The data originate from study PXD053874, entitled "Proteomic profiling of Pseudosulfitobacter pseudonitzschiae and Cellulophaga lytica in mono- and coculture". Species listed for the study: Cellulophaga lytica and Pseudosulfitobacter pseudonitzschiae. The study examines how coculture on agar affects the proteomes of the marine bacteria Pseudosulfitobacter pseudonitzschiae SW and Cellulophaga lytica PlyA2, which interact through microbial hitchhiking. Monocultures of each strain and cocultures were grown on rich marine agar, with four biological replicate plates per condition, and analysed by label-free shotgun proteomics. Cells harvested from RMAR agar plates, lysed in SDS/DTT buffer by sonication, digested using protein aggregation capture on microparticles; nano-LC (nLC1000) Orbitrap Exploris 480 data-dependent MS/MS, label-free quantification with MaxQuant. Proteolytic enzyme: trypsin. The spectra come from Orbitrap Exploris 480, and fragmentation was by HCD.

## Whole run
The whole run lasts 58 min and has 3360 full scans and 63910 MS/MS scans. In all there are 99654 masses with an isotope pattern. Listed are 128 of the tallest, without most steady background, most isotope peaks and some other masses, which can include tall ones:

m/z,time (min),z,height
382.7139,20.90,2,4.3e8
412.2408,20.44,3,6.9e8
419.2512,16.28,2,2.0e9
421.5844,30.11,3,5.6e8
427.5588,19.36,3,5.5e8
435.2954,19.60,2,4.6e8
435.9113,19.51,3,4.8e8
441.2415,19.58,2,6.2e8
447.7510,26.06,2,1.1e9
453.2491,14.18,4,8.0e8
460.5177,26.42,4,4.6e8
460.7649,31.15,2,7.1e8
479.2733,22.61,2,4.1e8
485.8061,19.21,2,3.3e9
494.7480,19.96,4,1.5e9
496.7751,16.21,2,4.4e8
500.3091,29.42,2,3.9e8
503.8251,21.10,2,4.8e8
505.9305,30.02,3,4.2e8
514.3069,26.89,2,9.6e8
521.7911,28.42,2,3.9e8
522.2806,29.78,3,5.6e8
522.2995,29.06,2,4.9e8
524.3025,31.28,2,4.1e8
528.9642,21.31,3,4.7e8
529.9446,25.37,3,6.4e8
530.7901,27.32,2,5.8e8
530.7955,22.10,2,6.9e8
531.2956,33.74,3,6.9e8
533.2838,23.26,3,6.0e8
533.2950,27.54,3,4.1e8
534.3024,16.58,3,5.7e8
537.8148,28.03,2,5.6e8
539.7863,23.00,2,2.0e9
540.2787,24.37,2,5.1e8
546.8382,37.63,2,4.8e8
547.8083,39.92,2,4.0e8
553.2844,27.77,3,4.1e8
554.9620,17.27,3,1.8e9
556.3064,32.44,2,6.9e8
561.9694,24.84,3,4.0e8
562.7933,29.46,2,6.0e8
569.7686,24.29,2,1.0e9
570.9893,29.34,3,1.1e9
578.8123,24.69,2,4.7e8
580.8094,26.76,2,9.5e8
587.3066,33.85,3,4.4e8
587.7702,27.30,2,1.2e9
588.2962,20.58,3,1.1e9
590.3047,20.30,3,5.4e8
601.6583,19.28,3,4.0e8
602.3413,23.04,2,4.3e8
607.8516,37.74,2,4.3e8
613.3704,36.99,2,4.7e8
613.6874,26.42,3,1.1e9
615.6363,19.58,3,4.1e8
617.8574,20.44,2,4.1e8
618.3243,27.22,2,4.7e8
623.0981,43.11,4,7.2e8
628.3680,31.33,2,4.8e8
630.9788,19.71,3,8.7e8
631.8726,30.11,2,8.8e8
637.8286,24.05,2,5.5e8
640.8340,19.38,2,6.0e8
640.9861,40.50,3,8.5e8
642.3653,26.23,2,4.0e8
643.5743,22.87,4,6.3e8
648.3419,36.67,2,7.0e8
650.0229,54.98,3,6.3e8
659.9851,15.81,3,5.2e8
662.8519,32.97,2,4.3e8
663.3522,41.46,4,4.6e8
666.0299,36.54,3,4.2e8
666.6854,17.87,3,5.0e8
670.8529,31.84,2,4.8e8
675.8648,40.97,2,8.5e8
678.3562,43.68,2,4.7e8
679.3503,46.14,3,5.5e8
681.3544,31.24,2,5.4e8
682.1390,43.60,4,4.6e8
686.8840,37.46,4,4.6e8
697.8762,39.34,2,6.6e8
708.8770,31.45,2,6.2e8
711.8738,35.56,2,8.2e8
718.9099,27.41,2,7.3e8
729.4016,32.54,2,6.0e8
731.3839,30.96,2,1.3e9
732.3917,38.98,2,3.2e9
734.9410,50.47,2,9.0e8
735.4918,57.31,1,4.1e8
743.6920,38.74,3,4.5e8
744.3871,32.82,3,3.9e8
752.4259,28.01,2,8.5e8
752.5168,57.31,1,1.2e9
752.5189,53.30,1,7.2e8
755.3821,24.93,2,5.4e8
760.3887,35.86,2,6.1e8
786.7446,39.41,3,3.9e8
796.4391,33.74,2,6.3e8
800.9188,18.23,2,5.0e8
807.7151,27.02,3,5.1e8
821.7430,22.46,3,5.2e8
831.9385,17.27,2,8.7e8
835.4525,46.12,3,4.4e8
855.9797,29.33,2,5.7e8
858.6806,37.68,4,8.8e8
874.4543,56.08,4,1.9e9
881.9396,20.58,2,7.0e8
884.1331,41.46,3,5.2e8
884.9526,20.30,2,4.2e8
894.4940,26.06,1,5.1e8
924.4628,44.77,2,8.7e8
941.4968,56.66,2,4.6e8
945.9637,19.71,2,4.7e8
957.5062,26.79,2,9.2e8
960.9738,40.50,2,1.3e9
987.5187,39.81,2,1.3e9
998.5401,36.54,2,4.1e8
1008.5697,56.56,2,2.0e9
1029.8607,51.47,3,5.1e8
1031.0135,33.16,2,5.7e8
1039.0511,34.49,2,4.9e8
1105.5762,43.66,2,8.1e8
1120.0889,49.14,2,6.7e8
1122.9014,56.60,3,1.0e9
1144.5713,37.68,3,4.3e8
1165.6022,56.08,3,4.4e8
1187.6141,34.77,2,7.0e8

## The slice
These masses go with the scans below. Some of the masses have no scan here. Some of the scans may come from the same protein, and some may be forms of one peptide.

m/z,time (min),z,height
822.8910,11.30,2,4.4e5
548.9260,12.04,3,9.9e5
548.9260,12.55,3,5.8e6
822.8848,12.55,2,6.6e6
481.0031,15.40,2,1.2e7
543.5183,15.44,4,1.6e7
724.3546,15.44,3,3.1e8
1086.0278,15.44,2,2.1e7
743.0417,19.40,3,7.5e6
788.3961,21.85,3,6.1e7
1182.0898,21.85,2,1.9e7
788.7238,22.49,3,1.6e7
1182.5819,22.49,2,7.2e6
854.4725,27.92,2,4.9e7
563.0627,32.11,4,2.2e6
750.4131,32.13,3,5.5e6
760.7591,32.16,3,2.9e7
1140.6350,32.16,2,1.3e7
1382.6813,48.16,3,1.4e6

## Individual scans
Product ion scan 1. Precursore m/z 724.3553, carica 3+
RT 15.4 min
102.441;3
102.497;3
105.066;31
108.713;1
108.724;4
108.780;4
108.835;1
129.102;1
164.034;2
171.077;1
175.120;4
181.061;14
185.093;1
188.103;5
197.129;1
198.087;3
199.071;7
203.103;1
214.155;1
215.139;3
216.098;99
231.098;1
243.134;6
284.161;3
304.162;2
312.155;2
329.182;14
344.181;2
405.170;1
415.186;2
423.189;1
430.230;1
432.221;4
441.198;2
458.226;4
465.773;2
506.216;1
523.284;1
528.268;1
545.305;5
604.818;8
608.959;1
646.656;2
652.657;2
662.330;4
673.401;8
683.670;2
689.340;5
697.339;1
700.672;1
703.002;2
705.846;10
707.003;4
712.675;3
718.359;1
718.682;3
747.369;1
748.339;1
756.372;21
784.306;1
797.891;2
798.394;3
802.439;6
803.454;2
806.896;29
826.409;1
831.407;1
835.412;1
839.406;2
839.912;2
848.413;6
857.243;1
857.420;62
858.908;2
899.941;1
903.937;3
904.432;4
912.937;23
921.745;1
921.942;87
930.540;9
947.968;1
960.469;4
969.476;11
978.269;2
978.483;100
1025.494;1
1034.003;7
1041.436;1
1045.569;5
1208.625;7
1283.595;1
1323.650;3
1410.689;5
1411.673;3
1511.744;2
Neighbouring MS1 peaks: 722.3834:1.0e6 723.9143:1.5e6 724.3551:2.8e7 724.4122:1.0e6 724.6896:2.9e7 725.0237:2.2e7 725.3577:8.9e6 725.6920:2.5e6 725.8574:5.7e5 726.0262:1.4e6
Peaks accounted for: 175.12 (y1) | 304.16 (y2) | 432.22 (y3) | 545.31 (y4) | 673.40 (y5) | 802.44 (y6) | 930.54 (y7) | 465.77 (y7++) | 1045.57 (y8) | 523.28 (y8++) | 1208.63 (y9) | 604.82 (y9++) | 1323.65 (y10) | 662.33 (y10++) | 1410.69 (y11) | 705.85 (y11++) | 1511.74 (y12) | 756.37 (y12++) | 806.90 (y13++) | 857.42 (y14++) | 921.94 (y15++) | 978.48 (y16++) | 652.66 (y16+++) | 216.10 (b2) | 329.18 (b3) | 458.23 (b4) | 697.34 (y11-NH3++) | 747.37 (y12-H2O++) | 797.89 (y13-H2O++) | 912.94 (y15-H2O++) | 969.48 (y16-H2O++) | 1034.00 (y17-NH3++) | 198.09 (b2-H2O) | 199.07 (b2-NH3) | 312.16 (b3-NH3) | 441.20 (b4-NH3) | 188.10 (a2) | 430.23 (a4) | 718.68 (p-NH3+++) | 185.09 (internal-TT-H2O) | 203.10 (internal-TT) | 215.14 (internal-IE-CO) | 231.10 (internal-ET) | 243.13 (internal-IE) | 344.18 (internal-IET) | 798.39 (y13-H2O++ isotope)
Potential peptides:
#1 SQIETTTSDYDKEKLQER | 99%

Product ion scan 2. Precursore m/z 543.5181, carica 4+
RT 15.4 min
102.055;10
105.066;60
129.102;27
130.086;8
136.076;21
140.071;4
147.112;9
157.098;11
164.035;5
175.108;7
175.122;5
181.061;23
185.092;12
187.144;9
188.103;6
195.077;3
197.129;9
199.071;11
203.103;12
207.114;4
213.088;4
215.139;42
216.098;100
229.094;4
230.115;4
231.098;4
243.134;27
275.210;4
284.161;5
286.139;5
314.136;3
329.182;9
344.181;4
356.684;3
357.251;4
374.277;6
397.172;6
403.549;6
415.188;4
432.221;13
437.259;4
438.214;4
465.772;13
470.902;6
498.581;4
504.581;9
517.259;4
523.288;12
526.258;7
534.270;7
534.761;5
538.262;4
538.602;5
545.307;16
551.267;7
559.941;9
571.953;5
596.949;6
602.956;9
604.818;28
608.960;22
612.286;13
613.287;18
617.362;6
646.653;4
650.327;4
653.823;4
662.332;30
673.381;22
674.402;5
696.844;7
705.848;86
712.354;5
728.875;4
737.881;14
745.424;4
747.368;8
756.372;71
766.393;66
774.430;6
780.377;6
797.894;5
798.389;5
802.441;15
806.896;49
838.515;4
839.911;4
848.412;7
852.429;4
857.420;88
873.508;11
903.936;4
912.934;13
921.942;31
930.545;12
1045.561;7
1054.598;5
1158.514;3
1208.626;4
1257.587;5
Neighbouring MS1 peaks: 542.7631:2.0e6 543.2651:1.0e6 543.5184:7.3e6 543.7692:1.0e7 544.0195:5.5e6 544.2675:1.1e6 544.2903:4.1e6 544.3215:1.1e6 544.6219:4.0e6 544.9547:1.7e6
The same neutral mass as scan 1, in a different charge state and at about the same time. Recurring here: that scan's y9, y9++, y10++, y11++, y12++, y13++, y14++ and y15++.
Peaks accounted for: 175.12 (y1) | 432.22 (y3) | 545.31 (y4) | 802.44 (y6) | 930.55 (y7) | 465.77 (y7++) | 1045.56 (y8) | 523.29 (y8++) | 1208.63 (y9) | 604.82 (y9++) | 403.55 (y9+++) | 662.33 (y10++) | 705.85 (y11++) | 470.90 (y11+++) | 756.37 (y12++) | 504.58 (y12+++) | 806.90 (y13++) | 538.26 (y13+++) | 857.42 (y14++) | 571.95 (y14+++) | 921.94 (y15++) | 216.10 (b2) | 329.18 (b3) | 848.41 (b8) | 415.19 (y3-NH3) | 653.82 (y10-NH3++) | 696.84 (y11-H2O++) | 747.37 (y12-H2O++) | 797.89 (y13-H2O++) | 798.39 (y13-NH3++) | 912.93 (y15-H2O++) | 199.07 (b2-NH3) | 188.10 (a2) | 175.11 (internal-TT-CO) | 185.09 (internal-TT-H2O) | 203.10 (internal-TT) | 213.09 (internal-ET-H2O) | 215.14 (internal-IE-CO) | 231.10 (internal-ET) | 243.13 (internal-IE) | 344.18 (internal-IET) | 102.06 (E immonium) | 136.08 (Y immonium)
Potential peptides:
#1 SQIETTTSDYDKEKLQER | 99%

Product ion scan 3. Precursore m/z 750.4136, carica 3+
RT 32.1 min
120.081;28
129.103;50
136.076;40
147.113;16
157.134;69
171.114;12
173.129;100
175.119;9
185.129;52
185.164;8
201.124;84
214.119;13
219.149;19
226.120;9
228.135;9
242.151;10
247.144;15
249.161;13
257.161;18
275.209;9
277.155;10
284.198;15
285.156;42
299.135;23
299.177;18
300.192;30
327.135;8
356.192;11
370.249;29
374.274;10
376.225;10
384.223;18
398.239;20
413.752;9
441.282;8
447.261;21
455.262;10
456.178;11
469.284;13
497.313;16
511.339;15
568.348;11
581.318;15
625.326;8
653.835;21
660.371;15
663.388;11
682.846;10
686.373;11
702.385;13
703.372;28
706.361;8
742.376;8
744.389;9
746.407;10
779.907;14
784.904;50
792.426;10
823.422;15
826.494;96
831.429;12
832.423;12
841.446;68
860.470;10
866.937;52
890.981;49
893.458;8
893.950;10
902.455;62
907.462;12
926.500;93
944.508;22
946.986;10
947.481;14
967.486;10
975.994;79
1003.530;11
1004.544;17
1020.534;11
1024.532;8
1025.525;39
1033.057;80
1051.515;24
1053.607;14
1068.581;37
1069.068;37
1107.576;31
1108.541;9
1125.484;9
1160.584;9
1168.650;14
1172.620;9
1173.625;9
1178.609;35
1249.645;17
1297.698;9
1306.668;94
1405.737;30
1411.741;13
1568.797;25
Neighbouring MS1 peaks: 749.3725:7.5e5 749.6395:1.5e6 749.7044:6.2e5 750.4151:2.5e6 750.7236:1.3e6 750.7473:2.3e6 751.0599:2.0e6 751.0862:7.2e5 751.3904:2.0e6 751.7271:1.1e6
Peaks accounted for: 147.11 (y1) | 275.21 (y2) | 663.39 (y5) | 792.43 (y6) | 1020.53 (y8) | 1107.58 (y9) | 1178.61 (y10) | 1249.65 (y11) | 625.33 (y11++) | 1306.67 (y12) | 653.84 (y12++) | 1405.74 (y13) | 703.37 (y13++) | 1568.80 (y14) | 784.90 (y14++) | 841.45 (y15++) | 890.98 (y16++) | 926.50 (y17++) | 1004.54 (y19++) | 1033.06 (y20++) | 1068.58 (y21++) | 185.13 (b2) | 242.15 (b3) | 398.24 (b5) | 469.28 (b6) | 568.35 (b7) | 129.10 (y1-H2O) | 1024.53 (y20-NH3++) | 1053.61 (b12-H2O) | 157.13 (a2) | 441.28 (a6) | 171.11 (internal-VA) | 214.12 (internal-GGV) | 228.14 (internal-GVA) | 249.16 (internal-LY-CO) | 277.16 (internal-LY) | 284.20 (internal-AVL) | 285.16 (internal-AGGV) | 376.23 (internal-VLY) | 447.26 (internal-AVLY) | 136.08 (Y immonium)
Potential peptides:
#1 LAGGVAVLYVGAASEVEMKEKK | 99%

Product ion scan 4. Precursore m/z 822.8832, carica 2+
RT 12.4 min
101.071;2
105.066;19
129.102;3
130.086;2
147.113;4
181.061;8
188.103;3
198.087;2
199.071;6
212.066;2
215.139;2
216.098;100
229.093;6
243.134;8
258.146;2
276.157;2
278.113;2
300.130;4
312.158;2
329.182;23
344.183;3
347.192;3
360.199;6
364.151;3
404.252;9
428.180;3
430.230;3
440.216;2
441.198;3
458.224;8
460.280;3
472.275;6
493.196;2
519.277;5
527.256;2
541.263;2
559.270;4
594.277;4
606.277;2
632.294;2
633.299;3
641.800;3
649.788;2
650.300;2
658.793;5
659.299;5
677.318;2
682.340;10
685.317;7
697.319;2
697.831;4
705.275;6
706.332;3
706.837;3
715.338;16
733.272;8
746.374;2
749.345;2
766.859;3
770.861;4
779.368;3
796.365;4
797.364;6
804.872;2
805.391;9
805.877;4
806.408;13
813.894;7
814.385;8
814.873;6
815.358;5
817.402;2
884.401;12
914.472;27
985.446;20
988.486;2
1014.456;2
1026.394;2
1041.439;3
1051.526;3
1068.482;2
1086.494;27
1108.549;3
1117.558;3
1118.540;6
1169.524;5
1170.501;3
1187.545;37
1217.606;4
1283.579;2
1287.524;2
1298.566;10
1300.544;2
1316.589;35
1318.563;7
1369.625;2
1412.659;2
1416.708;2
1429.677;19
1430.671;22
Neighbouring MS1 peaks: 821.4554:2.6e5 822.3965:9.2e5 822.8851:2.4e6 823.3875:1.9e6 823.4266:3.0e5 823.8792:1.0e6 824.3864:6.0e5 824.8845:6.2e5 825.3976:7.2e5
Against scan 2, this peptide measures about 526.29 Da lighter. The peaks in common include scan 2's b2 and b3. Shifted by that mass, divided by the ion's charge: scan 2's y6 to 276.16 (y2 here), y7 to 404.25 (y3 here), y8 to 519.28 (y4 here), y9 to 682.34 (y5 here), y14++ to 594.28 (y10++ here).
Peaks accounted for: 147.11 (y1) | 276.16 (y2) | 404.25 (y3) | 519.28 (y4) | 682.34 (y5) | 797.36 (y6) | 884.40 (y7) | 985.45 (y8) | 1086.49 (y9) | 1187.55 (y10) | 594.28 (y10++) | 1316.59 (y11) | 658.79 (y11++) | 1429.68 (y12) | 715.34 (y12++) | 779.37 (y13++) | 216.10 (b2) | 329.18 (b3) | 458.22 (b4) | 559.27 (b5) | 1369.63 (b12) | 685.32 (b12++) | 129.10 (y1-H2O) | 130.09 (y1-NH3) | 258.15 (y2-H2O) | 1068.48 (y9-H2O) | 1169.52 (y10-H2O) | 1170.50 (y10-NH3) | 1298.57 (y11-H2O) | 649.79 (y11-H2O++) | 1412.66 (y12-NH3) | 706.33 (y12-H2O++) | 770.86 (y13-NH3++) | 198.09 (b2-H2O) | 199.07 (b2-NH3) | 312.16 (b3-NH3) | 440.22 (b4-H2O) | 441.20 (b4-NH3) | 541.26 (b5-H2O) | 188.10 (a2) | 430.23 (a4) | 215.14 (internal-IE-CO) | 243.13 (internal-IE) | 344.18 (internal-IET) | 101.07 (Q immonium) | 659.30 (y11++ isotope) | 706.84 (y12-H2O++ isotope) | 1430.67 (y12 isotope)
Potential peptides:
#1 SQIETTTSDYDKEK | 99%

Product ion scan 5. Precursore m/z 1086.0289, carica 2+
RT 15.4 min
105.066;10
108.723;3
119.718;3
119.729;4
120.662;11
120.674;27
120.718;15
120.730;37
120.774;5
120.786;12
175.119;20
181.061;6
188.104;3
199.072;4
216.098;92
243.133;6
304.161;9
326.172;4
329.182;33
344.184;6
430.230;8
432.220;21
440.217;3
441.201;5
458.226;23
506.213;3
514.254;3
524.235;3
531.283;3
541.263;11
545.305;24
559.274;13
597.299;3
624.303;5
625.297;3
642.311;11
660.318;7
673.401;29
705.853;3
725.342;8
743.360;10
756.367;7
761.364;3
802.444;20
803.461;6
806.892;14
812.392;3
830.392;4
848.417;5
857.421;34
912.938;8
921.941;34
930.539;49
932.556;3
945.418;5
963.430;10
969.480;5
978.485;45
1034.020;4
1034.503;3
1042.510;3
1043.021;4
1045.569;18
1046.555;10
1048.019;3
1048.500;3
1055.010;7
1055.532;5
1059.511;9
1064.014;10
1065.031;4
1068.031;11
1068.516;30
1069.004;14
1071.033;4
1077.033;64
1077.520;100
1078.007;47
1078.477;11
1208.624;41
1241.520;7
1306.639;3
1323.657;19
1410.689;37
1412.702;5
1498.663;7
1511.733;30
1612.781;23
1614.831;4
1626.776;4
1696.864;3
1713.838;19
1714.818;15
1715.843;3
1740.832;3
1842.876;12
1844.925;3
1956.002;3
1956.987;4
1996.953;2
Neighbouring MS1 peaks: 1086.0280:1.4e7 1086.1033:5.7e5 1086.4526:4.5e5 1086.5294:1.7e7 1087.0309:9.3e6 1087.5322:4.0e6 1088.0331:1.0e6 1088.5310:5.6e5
Same neutral mass as scan 2, at another charge and at about the same time. The peaks in common include that scan's y7, y8, y9, y11++, y12++, y13++, y14++ and y15++.
Peaks accounted for: 175.12 (y1) | 304.16 (y2) | 432.22 (y3) | 545.31 (y4) | 673.40 (y5) | 802.44 (y6) | 930.54 (y7) | 1045.57 (y8) | 1208.62 (y9) | 1323.66 (y10) | 1410.69 (y11) | 705.85 (y11++) | 1511.73 (y12) | 756.37 (y12++) | 1612.78 (y13) | 806.89 (y13++) | 1713.84 (y14) | 857.42 (y14++) | 1842.88 (y15) | 921.94 (y15++) | 978.49 (y16++) | 1042.51 (y17++) | 216.10 (b2) | 329.18 (b3) | 458.23 (b4) | 559.27 (b5) | 660.32 (b6) | 761.36 (b7) | 963.43 (b9) | 1241.52 (b11) | 1498.66 (b13) | 1626.78 (b14) | 1996.95 (b17) | 1306.64 (y10-NH3) | 848.42 (y14-H2O++) | 912.94 (y15-H2O++) | 969.48 (y16-H2O++) | 199.07 (b2-NH3) | 440.22 (b4-H2O) | 441.20 (b4-NH3) | 541.26 (b5-H2O) | 642.31 (b6-H2O) | 743.36 (b7-H2O) | 830.39 (b8-H2O) | 945.42 (b9-H2O) | 188.10 (a2) | 430.23 (a4) | 1077.03 (p-H2O++) | 1077.52 (p-NH3++) | 243.13 (internal-IE) | 326.17 (internal-IET-H2O) | 344.18 (internal-IET) | 1043.02 (y17++ isotope)
Potential peptides:
#1 SQIETTTSDYDKEKLQER | 99%

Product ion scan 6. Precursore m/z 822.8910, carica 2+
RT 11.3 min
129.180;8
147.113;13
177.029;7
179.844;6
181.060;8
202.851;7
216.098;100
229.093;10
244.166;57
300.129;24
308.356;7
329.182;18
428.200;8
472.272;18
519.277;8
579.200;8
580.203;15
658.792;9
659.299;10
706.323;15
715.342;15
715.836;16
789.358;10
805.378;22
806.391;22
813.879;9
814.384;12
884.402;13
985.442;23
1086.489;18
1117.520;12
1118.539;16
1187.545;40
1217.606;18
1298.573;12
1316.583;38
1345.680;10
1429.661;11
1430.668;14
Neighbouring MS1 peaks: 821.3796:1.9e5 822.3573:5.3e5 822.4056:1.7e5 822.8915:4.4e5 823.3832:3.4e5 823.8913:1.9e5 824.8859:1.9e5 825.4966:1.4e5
The same precursor as scan 4. The peaks in common include that scan's y7, y8, y9, y10, y11, y11++, y12 and y12++.
Peaks accounted for: 147.11 (y1) | 519.28 (y4) | 884.40 (y7) | 985.44 (y8) | 1086.49 (y9) | 1187.55 (y10) | 1316.58 (y11) | 658.79 (y11++) | 1429.66 (y12) | 715.34 (y12++) | 216.10 (b2) | 329.18 (b3) | 1298.57 (y11-H2O) | 706.32 (y12-H2O++) | 813.88 (p-H2O++) | 814.38 (p-NH3++) | 659.30 (y11++ isotope) | 1430.67 (y12 isotope)
Potential peptides:
#1 SQIETTTSDYDKEK | 90%

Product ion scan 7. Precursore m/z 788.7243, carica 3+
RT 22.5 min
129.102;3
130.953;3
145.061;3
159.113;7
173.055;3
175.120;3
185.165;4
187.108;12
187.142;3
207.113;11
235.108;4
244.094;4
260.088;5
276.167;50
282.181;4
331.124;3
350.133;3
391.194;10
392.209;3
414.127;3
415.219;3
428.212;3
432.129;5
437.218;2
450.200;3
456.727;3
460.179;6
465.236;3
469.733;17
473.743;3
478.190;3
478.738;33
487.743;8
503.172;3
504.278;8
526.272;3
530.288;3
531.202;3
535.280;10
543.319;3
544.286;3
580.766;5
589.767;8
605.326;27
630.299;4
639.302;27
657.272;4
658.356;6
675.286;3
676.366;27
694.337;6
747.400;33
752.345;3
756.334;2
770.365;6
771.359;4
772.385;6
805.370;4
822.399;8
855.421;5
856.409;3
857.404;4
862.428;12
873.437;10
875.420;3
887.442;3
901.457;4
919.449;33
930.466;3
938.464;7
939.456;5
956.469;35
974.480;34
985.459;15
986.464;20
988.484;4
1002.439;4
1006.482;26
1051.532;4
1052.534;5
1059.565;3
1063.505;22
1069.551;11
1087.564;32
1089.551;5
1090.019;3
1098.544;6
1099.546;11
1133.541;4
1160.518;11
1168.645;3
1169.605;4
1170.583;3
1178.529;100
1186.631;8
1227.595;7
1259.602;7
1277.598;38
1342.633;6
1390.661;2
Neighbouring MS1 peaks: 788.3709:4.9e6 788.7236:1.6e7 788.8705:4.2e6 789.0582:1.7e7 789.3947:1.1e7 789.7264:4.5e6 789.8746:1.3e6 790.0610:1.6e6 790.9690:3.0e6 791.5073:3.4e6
Peaks accounted for: 175.12 (y1) | 276.17 (y2) | 391.19 (y3) | 504.28 (y4) | 605.33 (y5) | 676.37 (y6) | 747.40 (y7) | 862.43 (y8) | 919.45 (y9) | 1006.48 (y10) | 1063.51 (y11) | 1178.53 (y12) | 589.77 (y12++) | 1277.60 (y13) | 639.30 (y13++) | 187.11 (b2) | 415.22 (b4) | 543.32 (b5) | 772.39 (b7) | 873.44 (b8) | 437.22 (b8++) | 974.48 (b9) | 487.74 (b9++) | 1087.56 (b10) | 544.29 (b10++) | 1186.63 (b11) | 658.36 (y6-H2O) | 1160.52 (y12-H2O) | 580.77 (y12-H2O++) | 630.30 (y13-H2O++) | 282.18 (b3-H2O) | 855.42 (b8-H2O) | 856.41 (b8-NH3) | 428.21 (b8-H2O++) | 956.47 (b9-H2O) | 478.74 (b9-H2O++) | 1069.55 (b10-H2O) | 535.28 (b10-H2O++) | 1169.61 (b11-NH3) | 159.11 (a2) | 1059.57 (a10) | 145.06 (internal-GS) | 173.06 (internal-N(+0.98)G) | 244.09 (internal-GDA) | 260.09 (internal-N(+0.98)GS) | 331.12 (internal-DNT)
Potential peptides:
#1 VSIDKDNTTIVN(+0.98)GSGDAATIDTR | 99%

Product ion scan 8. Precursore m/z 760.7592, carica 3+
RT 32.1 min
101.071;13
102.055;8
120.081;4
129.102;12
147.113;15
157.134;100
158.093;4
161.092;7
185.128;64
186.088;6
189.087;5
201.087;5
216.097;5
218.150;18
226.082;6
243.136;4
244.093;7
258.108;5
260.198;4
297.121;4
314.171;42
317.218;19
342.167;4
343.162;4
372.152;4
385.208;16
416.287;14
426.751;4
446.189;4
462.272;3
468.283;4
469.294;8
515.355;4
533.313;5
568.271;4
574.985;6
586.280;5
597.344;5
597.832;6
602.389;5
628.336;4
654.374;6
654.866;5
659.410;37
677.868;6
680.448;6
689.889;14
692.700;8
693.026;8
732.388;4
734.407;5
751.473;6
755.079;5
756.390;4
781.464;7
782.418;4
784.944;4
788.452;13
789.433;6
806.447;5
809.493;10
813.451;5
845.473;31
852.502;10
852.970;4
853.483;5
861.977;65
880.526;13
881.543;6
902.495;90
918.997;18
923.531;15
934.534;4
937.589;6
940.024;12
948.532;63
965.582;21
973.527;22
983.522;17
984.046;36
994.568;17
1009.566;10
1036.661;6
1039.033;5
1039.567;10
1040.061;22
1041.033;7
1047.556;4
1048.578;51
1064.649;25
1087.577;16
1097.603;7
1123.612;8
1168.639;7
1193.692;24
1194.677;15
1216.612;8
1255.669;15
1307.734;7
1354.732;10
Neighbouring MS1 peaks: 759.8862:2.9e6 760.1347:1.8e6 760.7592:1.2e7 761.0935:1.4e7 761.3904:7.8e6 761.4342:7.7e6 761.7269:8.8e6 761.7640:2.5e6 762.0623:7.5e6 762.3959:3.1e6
Peaks accounted for: 147.11 (y1) | 218.15 (y2) | 317.22 (y3) | 416.29 (y4) | 515.36 (y5) | 602.39 (y6) | 659.41 (y7) | 788.45 (y8) | 845.47 (y9) | 902.50 (y10) | 973.53 (y11) | 1087.58 (y12) | 1216.61 (y13) | 948.53 (y19++) | 984.05 (y20++) | 1048.58 (y21++) | 185.13 (b2) | 314.17 (b3) | 385.21 (b4) | 852.50 (b8) | 426.75 (b8++) | 965.58 (b9) | 1064.65 (b10) | 1193.69 (b11) | 597.34 (b11++) | 1307.73 (b12) | 654.37 (b12++) | 689.89 (b13++) | 129.10 (y1-H2O) | 940.02 (y19-NH3++) | 1039.57 (y21-H2O++) | 1040.06 (y21-NH3++) | 157.13 (a2) | 937.59 (a9) | 755.08 (p-NH3+++) | 158.09 (internal-NA-CO) | 186.09 (internal-NA) | 201.09 (internal-EA) | 216.10 (internal-EN-CO) | 226.08 (internal-EN-H2O) | 243.14 (internal-IE) | 244.09 (internal-EN) | 343.16 (internal-VEN) | 372.15 (internal-ENAG) | 680.45 (internal-PLRTIV) | 102.06 (E immonium)
Potential peptides:
#1 AIEAPLRTIVENAGGEGSVVVAK | 99%
Another precursor seems to contribute: TSQENPGTIVSAYKDNVAFIK (3+, m/z 761.40): 189.09 (b2) | 260.20 (y2) | 446.19 (b4) | 806.45 (y7) | 934.53 (y8) | 1097.60 (y9) | 1168.64 (y10) | 1255.67 (y11) | 1354.73 (y12)

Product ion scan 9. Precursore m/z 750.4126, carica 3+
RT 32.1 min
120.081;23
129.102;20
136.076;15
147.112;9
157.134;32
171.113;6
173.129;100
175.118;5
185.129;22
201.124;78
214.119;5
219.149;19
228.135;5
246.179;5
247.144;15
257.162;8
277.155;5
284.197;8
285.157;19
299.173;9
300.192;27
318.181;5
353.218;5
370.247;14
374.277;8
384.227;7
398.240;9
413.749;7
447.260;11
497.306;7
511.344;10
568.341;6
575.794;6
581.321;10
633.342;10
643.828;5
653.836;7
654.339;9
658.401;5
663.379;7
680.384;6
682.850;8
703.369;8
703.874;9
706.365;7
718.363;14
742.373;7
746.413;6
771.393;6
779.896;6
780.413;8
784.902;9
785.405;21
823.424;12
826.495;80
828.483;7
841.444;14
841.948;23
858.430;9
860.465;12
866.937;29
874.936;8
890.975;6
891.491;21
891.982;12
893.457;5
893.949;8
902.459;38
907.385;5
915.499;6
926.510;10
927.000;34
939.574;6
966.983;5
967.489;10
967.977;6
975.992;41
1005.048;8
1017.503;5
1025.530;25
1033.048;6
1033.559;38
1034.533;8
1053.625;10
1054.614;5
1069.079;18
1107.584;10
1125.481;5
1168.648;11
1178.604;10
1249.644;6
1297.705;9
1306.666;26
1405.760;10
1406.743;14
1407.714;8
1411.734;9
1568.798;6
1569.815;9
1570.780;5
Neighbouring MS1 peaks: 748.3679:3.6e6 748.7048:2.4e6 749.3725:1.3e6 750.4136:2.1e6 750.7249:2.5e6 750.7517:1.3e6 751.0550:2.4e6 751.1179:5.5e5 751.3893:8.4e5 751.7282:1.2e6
Same precursor as scan 3 and at about the same time. The peaks in common include scan 3's y12++, y13++, y14, y14++, y15++, y16++, y17++ and y20++.
Peaks accounted for: 147.11 (y1) | 663.38 (y5) | 891.49 (y7) | 1107.58 (y9) | 1178.60 (y10) | 1249.64 (y11) | 1306.67 (y12) | 653.84 (y12++) | 703.37 (y13++) | 1568.80 (y14) | 784.90 (y14++) | 841.44 (y15++) | 890.98 (y16++) | 926.51 (y17++) | 1033.05 (y20++) | 185.13 (b2) | 299.17 (b4) | 398.24 (b5) | 568.34 (b7) | 129.10 (y1-H2O) | 157.13 (a2) | 370.25 (a5) | 214.12 (internal-GGV) | 228.14 (internal-GVA) | 284.20 (internal-AVL) | 285.16 (internal-AGGV) | 447.26 (internal-AVLY) | 136.08 (Y immonium) | 654.34 (y12++ isotope) | 703.87 (y13++ isotope) | 841.95 (y15++ isotope)
Potential peptides:
#1 LAGGVAVLYVGAASEVEMKEKK | 99%

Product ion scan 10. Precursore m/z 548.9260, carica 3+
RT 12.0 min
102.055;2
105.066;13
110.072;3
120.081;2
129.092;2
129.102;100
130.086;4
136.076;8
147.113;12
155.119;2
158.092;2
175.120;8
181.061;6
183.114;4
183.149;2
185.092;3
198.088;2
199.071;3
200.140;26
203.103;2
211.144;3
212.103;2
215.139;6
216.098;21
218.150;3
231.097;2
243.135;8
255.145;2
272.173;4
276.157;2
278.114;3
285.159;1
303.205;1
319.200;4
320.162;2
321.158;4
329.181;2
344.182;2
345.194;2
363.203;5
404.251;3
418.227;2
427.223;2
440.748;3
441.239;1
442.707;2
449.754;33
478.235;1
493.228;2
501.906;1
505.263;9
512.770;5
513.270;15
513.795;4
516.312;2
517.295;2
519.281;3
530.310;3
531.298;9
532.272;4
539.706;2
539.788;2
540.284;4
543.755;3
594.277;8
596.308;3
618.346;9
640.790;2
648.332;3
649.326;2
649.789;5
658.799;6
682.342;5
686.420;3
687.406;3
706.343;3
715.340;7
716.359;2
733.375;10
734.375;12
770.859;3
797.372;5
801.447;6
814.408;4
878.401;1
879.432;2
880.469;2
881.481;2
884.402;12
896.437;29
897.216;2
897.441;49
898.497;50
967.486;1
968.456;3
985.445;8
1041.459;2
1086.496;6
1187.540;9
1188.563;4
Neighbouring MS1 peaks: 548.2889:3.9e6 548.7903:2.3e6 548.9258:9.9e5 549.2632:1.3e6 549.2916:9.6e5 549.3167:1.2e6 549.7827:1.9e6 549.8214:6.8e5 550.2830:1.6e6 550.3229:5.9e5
The same neutral mass as scan 4, in a different charge state and at about the same time. Shared peaks include scan 4's y6, y7, y8, y9, y10, y10++, y11++ and y12++.
Peaks accounted for: 147.11 (y1) | 276.16 (y2) | 404.25 (y3) | 519.28 (y4) | 682.34 (y5) | 797.37 (y6) | 884.40 (y7) | 442.71 (y7++) | 985.45 (y8) | 493.23 (y8++) | 1086.50 (y9) | 543.76 (y9++) | 1187.54 (y10) | 594.28 (y10++) | 658.80 (y11++) | 715.34 (y12++) | 216.10 (b2) | 329.18 (b3) | 129.10 (y1-H2O) | 130.09 (y1-NH3) | 649.79 (y11-H2O++) | 706.34 (y12-H2O++) | 770.86 (y13-NH3++) | 198.09 (b2-H2O) | 199.07 (b2-NH3) | 344.18 (internal-IET) | 102.06 (E immonium) | 136.08 (Y immonium)
Potential peptides:
#1 SQIETTTSDYDKEK | 99%
Another precursor seems to contribute: AKYDIGETAK (2+, m/z 548.29): 200.14 (b2) | 218.15 (y2) | 319.20 (y3) | 363.20 (b3) | 505.26 (y5) | 618.35 (y6) | 648.33 (b6) | 733.38 (y7) | 896.44 (y8)

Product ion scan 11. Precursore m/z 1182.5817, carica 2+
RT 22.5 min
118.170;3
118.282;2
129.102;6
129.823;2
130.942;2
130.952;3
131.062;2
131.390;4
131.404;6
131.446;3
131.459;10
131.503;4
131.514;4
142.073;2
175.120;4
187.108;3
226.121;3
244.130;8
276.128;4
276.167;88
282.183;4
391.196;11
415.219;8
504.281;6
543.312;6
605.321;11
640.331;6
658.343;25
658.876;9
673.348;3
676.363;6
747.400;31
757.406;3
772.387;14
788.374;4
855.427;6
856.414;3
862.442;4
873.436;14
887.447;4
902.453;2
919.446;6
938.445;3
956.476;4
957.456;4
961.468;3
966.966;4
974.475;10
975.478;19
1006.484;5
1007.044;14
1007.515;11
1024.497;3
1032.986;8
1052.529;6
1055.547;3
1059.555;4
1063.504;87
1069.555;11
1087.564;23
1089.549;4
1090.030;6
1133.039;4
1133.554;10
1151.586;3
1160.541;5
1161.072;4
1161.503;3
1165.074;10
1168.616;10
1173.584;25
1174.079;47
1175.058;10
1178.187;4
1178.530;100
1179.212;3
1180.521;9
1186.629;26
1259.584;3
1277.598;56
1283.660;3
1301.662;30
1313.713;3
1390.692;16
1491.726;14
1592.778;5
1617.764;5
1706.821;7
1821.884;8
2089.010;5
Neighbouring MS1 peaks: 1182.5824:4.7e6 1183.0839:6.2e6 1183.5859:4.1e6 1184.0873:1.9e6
Same neutral mass as scan 7, at another charge and at about the same time. Shared peaks include that scan's y6, y7, y8, y9, y10, y11, y12 and y13.
Peaks accounted for: 175.12 (y1) | 276.17 (y2) | 391.20 (y3) | 504.28 (y4) | 605.32 (y5) | 676.36 (y6) | 747.40 (y7) | 862.44 (y8) | 919.45 (y9) | 1006.48 (y10) | 1063.50 (y11) | 1178.53 (y12) | 1277.60 (y13) | 1390.69 (y14) | 1491.73 (y15) | 1592.78 (y16) | 1706.82 (y17) | 975.48 (y19++) | 1032.99 (y20++) | 1089.55 (y21++) | 1133.04 (y22++) | 187.11 (b2) | 415.22 (b4) | 543.31 (b5) | 658.34 (b6) | 772.39 (b7) | 873.44 (b8) | 974.48 (b9) | 1087.56 (b10) | 1186.63 (b11) | 1301.66 (b12) | 1617.76 (b16) | 2089.01 (b21) | 1161.50 (y12-NH3) | 1259.58 (y13-H2O) | 788.37 (y16-NH3++) | 966.97 (y19-NH3++) | 282.18 (b3-H2O) | 640.33 (b6-H2O) | 855.43 (b8-H2O) | 856.41 (b8-NH3) | 956.48 (b9-H2O) | 957.46 (b9-NH3) | 1069.56 (b10-H2O) | 1168.62 (b11-H2O) | 1283.66 (b12-H2O) | 1173.58 (p-H2O++) | 1174.08 (p-NH3++) | 244.13 (internal-DK)
Potential peptides:
#1 VSIDKDNTTIVN(+0.98)GSGDAATIDTR | 99%

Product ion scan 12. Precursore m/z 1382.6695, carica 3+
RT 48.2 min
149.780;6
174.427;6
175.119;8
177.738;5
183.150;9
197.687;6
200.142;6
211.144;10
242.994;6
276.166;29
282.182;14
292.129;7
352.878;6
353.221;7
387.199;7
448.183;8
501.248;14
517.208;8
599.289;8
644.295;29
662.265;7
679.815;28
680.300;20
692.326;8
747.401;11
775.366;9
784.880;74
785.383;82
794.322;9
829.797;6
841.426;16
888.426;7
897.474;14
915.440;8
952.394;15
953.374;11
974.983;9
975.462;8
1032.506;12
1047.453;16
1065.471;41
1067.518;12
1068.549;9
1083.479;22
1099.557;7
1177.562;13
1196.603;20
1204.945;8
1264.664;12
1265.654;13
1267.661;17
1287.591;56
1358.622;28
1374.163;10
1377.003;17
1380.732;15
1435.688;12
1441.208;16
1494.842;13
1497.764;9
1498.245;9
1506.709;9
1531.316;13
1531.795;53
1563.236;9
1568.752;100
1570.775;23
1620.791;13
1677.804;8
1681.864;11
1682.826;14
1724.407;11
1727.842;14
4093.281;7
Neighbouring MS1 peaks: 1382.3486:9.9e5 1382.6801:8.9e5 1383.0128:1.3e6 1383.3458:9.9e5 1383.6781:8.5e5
Relative to scan 7, the neutral mass is about 1781.84 Da heavier. Shared peaks include that scan's y1, y2 and y7.
Peaks accounted for: 175.12 (y1) | 276.17 (y2) | 747.40 (y7) | 1177.56 (y12) | 974.98 (y19++) | 1032.51 (y20++) | 1441.21 (y28++) | 1497.76 (y29++) | 1563.24 (y30++) | 1620.79 (y31++) | 1727.84 (y33++) | 292.13 (b3) | 692.33 (b7) | 1435.69 (b27++) | 1570.78 (b30++) | 387.20 (b4-H2O) | 775.37 (b8-H2O) | 1377.00 (p-NH3+++)
Potential peptides:
#1 GFSLESATLDMLGTCEKVSIDKDNTTIVNGSGDAATIDTR | 90%

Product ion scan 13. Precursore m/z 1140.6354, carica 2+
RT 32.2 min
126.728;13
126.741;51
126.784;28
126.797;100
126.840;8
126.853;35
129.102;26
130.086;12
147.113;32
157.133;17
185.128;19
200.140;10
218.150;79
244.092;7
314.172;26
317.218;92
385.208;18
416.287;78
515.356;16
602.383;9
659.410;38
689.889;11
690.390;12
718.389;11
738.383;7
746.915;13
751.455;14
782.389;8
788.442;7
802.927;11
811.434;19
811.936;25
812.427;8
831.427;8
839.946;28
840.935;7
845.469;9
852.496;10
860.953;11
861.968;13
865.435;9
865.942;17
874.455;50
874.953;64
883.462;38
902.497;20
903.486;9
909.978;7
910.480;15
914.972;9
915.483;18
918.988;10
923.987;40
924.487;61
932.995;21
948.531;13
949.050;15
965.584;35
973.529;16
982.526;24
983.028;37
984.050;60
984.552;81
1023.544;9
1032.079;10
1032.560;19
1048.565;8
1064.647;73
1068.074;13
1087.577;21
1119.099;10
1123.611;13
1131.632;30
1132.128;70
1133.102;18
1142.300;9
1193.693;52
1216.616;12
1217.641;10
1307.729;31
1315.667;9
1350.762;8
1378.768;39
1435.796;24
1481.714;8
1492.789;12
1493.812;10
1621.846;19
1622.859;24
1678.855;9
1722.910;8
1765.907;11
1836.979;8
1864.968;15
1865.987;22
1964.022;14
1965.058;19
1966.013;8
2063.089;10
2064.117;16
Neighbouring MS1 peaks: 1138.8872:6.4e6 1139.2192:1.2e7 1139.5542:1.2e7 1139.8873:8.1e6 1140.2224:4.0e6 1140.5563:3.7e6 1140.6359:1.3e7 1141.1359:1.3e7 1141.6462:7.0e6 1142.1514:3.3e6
The same neutral mass as scan 8, in a different charge state and at about the same time. The peaks in common include scan 8's y9, y10, y11, y12, y13, y19++, y20++ and y21++.
Peaks accounted for: 147.11 (y1) | 218.15 (y2) | 317.22 (y3) | 416.29 (y4) | 515.36 (y5) | 602.38 (y6) | 659.41 (y7) | 788.44 (y8) | 845.47 (y9) | 902.50 (y10) | 973.53 (y11) | 1087.58 (y12) | 1216.62 (y13) | 1315.67 (y14) | 948.53 (y19++) | 984.05 (y20++) | 1048.57 (y21++) | 185.13 (b2) | 314.17 (b3) | 385.21 (b4) | 751.46 (b7) | 852.50 (b8) | 965.58 (b9) | 1064.65 (b10) | 1193.69 (b11) | 1307.73 (b12) | 1378.77 (b13) | 689.89 (b13++) | 1435.80 (b14) | 718.39 (b14++) | 1492.79 (b15) | 746.92 (b15++) | 1621.85 (b16) | 811.43 (b16++) | 1678.86 (b17) | 839.95 (b17++) | 1765.91 (b18) | 883.46 (b18++) | 1864.97 (b19) | 933.00 (b19++) | 1964.02 (b20) | 982.53 (b20++) | 2063.09 (b21) | 1032.08 (b21++) | 129.10 (y1-H2O) | 130.09 (y1-NH3) | 200.14 (y2-H2O) | 738.38 (b15-NH3++) | 802.93 (b16-NH3++) | 831.43 (b17-NH3++) | 874.46 (b18-H2O++) | 874.95 (b18-NH3++) | 923.99 (b19-H2O++) | 924.49 (b19-NH3++) | 1023.54 (b21-NH3++) | 157.13 (a2) | 1836.98 (a19) | 1131.63 (p-H2O++) | 1132.13 (p-NH3++) | 244.09 (internal-EN) | 690.39 (b13++ isotope) | 811.94 (b16++ isotope) | 983.03 (b20++ isotope) | 984.55 (y20++ isotope) | 1622.86 (b16 isotope)
Potential peptides:
#1 AIEAPLRTIVENAGGEGSVVVAK | 99%

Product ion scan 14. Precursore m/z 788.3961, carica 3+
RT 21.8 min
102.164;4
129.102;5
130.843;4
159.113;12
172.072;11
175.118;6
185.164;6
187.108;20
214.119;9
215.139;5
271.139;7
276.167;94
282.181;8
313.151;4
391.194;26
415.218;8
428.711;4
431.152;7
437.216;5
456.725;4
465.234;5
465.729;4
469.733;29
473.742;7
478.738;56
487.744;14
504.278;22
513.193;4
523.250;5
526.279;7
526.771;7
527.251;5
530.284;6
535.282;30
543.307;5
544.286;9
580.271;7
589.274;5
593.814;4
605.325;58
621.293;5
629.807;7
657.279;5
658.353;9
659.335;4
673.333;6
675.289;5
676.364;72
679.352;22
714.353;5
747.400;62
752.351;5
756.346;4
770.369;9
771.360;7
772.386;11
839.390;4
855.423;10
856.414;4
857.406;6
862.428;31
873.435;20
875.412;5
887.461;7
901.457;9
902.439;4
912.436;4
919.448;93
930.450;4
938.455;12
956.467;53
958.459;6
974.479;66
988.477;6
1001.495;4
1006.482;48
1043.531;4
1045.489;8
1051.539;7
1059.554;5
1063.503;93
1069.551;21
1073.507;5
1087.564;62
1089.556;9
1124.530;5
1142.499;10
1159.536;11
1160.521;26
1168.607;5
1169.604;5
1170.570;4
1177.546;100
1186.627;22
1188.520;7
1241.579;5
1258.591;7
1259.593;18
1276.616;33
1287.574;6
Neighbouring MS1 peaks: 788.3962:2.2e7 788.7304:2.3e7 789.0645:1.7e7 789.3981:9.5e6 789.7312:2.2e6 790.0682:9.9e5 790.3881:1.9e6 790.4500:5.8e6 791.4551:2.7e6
Against scan 11, the neutral mass is about 0.98 Da lighter. Shared peaks include scan 11's y4, y5, y6, y7, y8, y9, y10 and y11. Shifted by that mass: scan 11's y12 to 1177.55, y13 to 1276.62.
Peaks accounted for: 175.12 (y1) | 276.17 (y2) | 391.19 (y3) | 504.28 (y4) | 605.33 (y5) | 676.36 (y6) | 747.40 (y7) | 862.43 (y8) | 919.45 (y9) | 1006.48 (y10) | 1063.50 (y11) | 1177.55 (y12) | 589.27 (y12++) | 1276.62 (y13) | 187.11 (b2) | 415.22 (b4) | 772.39 (b7) | 873.44 (b8) | 437.22 (b8++) | 974.48 (b9) | 487.74 (b9++) | 1087.56 (b10) | 544.29 (b10++) | 1186.63 (b11) | 593.81 (b11++) | 679.35 (b13++) | 930.45 (b19++) | 659.34 (y6-NH3) | 988.48 (y10-H2O) | 1045.49 (y11-H2O) | 523.25 (y11-H2O++) | 1159.54 (y12-H2O) | 1160.52 (y12-NH3) | 580.27 (y12-H2O++) | 1259.59 (y13-NH3) | 629.81 (y13-H2O++) | 282.18 (b3-H2O) | 855.42 (b8-H2O) | 428.71 (b8-NH3++) | 956.47 (b9-H2O) | 478.74 (b9-H2O++) | 1069.55 (b10-H2O) | 535.28 (b10-H2O++) | 1169.60 (b11-NH3) | 714.35 (b14-NH3++) | 159.11 (a2) | 172.07 (internal-NG) | 214.12 (internal-VN) | 215.14 (internal-TI) | 271.14 (internal-VNG)
Potential peptides:
#1 VSIDKDNTTIVNGSGDAATIDTR | 99%

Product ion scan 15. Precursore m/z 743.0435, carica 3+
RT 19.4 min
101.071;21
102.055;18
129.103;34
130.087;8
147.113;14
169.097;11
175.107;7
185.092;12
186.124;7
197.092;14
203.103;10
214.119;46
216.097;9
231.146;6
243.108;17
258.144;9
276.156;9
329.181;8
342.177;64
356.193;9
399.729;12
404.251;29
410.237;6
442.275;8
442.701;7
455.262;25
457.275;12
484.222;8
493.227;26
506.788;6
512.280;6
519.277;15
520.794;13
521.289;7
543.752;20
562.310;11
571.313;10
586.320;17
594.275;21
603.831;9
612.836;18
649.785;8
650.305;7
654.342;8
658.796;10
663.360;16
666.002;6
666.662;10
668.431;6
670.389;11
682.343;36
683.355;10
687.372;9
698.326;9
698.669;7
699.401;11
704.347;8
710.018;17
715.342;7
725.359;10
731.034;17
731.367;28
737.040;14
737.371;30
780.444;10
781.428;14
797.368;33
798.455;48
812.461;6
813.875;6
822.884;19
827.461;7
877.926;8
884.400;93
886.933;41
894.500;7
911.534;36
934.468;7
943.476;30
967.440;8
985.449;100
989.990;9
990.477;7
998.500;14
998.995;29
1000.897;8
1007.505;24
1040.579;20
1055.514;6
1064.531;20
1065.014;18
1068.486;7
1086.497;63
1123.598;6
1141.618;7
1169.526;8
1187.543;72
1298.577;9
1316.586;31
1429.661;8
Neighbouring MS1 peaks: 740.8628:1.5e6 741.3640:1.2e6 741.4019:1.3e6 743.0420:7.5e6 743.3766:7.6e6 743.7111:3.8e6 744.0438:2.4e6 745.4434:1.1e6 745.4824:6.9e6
Compared with scan 6, the neutral mass is about 582.34 Da heavier. Recurring here: scan 6's y7, y8, y9, y10, y11, y11++, y12 and y12++. Moved by the same mass: that scan's b2 to 798.46 (b7 here), b3 to 911.53 (b8 here).
Peaks accounted for: 147.11 (y1) | 276.16 (y2) | 404.25 (y3) | 519.28 (y4) | 682.34 (y5) | 797.37 (y6) | 884.40 (y7) | 442.70 (y7++) | 985.45 (y8) | 493.23 (y8++) | 1086.50 (y9) | 543.75 (y9++) | 1187.54 (y10) | 594.28 (y10++) | 1316.59 (y11) | 658.80 (y11++) | 1429.66 (y12) | 715.34 (y12++) | 822.88 (y14++) | 886.93 (y15++) | 943.48 (y16++) | 1007.51 (y17++) | 1064.53 (y18++) | 710.02 (y18+++) | 214.12 (b2) | 342.18 (b3) | 455.26 (b4) | 670.39 (b6) | 798.46 (b7) | 399.73 (b7++) | 911.53 (b8) | 1040.58 (b9) | 520.79 (b9++) | 1141.62 (b10) | 571.31 (b10++) | 129.10 (y1-H2O) | 130.09 (y1-NH3) | 258.14 (y2-H2O) | 967.44 (y8-H2O) | 484.22 (y8-H2O++) | 1068.49 (y9-H2O) | 1169.53 (y10-H2O) | 1298.58 (y11-H2O) | 813.88 (y14-H2O++) | 877.93 (y15-H2O++) | 934.47 (y16-H2O++) | 998.50 (y17-H2O++) | 999.00 (y17-NH3++) | 1055.51 (y18-H2O++) | 197.09 (b2-NH3) | 780.44 (b7-H2O) | 781.43 (b7-NH3) | 894.50 (b8-NH3) | 512.28 (b9-NH3++) | 562.31 (b10-H2O++) | 612.84 (b11-H2O++) | 663.36 (b12-H2O++) | 186.12 (a2) | 737.04 (p-H2O+++) | 737.37 (p-NH3+++) | 175.11 (internal-TT-CO) | 185.09 (internal-TT-H2O) | 203.10 (internal-TT) | 216.10 (internal-SQ) | 243.11 (internal-NQ) | 329.18 (internal-SQI) | 356.19 (internal-NQI) | 457.28 (internal-QIKS) | 101.07 (Q immonium) | 102.06 (E immonium)
Potential peptides:
#1 VNQIKSQIETTTSDYDKEK | 99%

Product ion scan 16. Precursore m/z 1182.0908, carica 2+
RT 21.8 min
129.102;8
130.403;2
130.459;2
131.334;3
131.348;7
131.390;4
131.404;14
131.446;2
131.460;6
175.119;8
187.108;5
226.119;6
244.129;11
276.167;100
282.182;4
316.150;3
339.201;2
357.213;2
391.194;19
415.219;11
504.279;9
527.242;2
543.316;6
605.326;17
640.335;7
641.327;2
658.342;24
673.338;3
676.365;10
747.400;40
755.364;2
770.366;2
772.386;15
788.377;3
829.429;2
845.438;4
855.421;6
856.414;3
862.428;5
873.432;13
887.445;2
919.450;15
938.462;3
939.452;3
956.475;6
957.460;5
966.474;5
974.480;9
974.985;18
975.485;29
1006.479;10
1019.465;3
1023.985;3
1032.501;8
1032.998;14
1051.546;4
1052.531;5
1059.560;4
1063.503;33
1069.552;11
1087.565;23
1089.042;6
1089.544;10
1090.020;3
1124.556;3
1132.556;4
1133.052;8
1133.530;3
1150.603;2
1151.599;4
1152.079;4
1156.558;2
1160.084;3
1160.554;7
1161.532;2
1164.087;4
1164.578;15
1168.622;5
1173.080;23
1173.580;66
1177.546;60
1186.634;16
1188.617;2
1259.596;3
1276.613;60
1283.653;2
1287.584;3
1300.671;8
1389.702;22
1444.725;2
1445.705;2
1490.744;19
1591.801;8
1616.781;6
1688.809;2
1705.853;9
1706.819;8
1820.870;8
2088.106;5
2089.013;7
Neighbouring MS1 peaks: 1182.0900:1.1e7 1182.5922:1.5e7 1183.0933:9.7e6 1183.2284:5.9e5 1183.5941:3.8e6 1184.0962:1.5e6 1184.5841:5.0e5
Same neutral mass as scan 14, in a different charge state and at about the same time. The peaks in common include scan 14's y6, y7, y8, y9, y10, y11, y12 and y13.
Peaks accounted for: 175.12 (y1) | 276.17 (y2) | 391.19 (y3) | 504.28 (y4) | 605.33 (y5) | 676.37 (y6) | 747.40 (y7) | 862.43 (y8) | 919.45 (y9) | 1006.48 (y10) | 1063.50 (y11) | 1177.55 (y12) | 1276.61 (y13) | 1389.70 (y14) | 1490.74 (y15) | 1591.80 (y16) | 1820.87 (y18) | 974.99 (y19++) | 1032.50 (y20++) | 1089.04 (y21++) | 1132.56 (y22++) | 187.11 (b2) | 415.22 (b4) | 543.32 (b5) | 658.34 (b6) | 772.39 (b7) | 873.43 (b8) | 974.48 (b9) | 1087.57 (b10) | 1186.63 (b11) | 1300.67 (b12) | 1444.73 (b14) | 1616.78 (b16) | 1259.60 (y13-NH3) | 1688.81 (y17-NH3) | 966.47 (y19-NH3++) | 1023.99 (y20-NH3++) | 282.18 (b3-H2O) | 640.34 (b6-H2O) | 755.36 (b7-NH3) | 855.42 (b8-H2O) | 856.41 (b8-NH3) | 956.48 (b9-H2O) | 957.46 (b9-NH3) | 1069.55 (b10-H2O) | 1168.62 (b11-H2O) | 1283.65 (b12-NH3) | 845.44 (a8) | 1173.08 (p-H2O++) | 1173.58 (p-NH3++) | 244.13 (internal-DK) | 316.15 (internal-SID) | 357.21 (internal-IDK) | 975.49 (y19++ isotope) | 1033.00 (y20++ isotope) | 1089.54 (y21++ isotope) | 1133.05 (y22++ isotope)
Potential peptides:
#1 VSIDKDNTTIVNGSGDAATIDTR | 99%

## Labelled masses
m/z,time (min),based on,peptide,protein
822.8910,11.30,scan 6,SQIETTTSDYDKEK,groEL
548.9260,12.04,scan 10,SQIETTTSDYDKEK,groEL
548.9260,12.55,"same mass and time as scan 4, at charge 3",SQIETTTSDYDKEK,groEL
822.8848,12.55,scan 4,SQIETTTSDYDKEK,groEL
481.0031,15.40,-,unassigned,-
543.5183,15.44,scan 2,SQIETTTSDYDKEKLQER,groEL
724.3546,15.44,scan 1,SQIETTTSDYDKEKLQER,groEL
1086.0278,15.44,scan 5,SQIETTTSDYDKEKLQER,groEL
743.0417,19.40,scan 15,VNQIKSQIETTTSDYDKEK,groEL
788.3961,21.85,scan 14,VSIDKDNTTIVNGSGDAATIDTR,groEL
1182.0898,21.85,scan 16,VSIDKDNTTIVNGSGDAATIDTR,groEL
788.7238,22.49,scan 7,VSIDKDNTTIVN(+0.98)GSGDAATIDTR,groEL
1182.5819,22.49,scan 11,VSIDKDNTTIVN(+0.98)GSGDAATIDTR,groEL
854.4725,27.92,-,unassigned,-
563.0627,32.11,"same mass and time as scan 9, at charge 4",LAGGVAVLYVGAASEVEMKEKK,groEL
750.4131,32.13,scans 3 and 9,LAGGVAVLYVGAASEVEMKEKK,groEL
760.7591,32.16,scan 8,AIEAPLRTIVENAGGEGSVVVAK,groEL
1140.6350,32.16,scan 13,AIEAPLRTIVENAGGEGSVVVAK,groEL
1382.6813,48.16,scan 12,GFSLESATLDMLGTCEKVSIDKDNTTIVNGSGDAATIDTR,groEL

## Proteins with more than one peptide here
- Scans 1, 2, 3, 4, 5, 6, 7, 8, 9, 10, 11, 12, 13, 14, 15 and 16: 7 peptides of Chaperonin GroEL (groEL, F0RCC5). These scans cover residues 306-368, 372-393 and 446-468 of its 544 residues.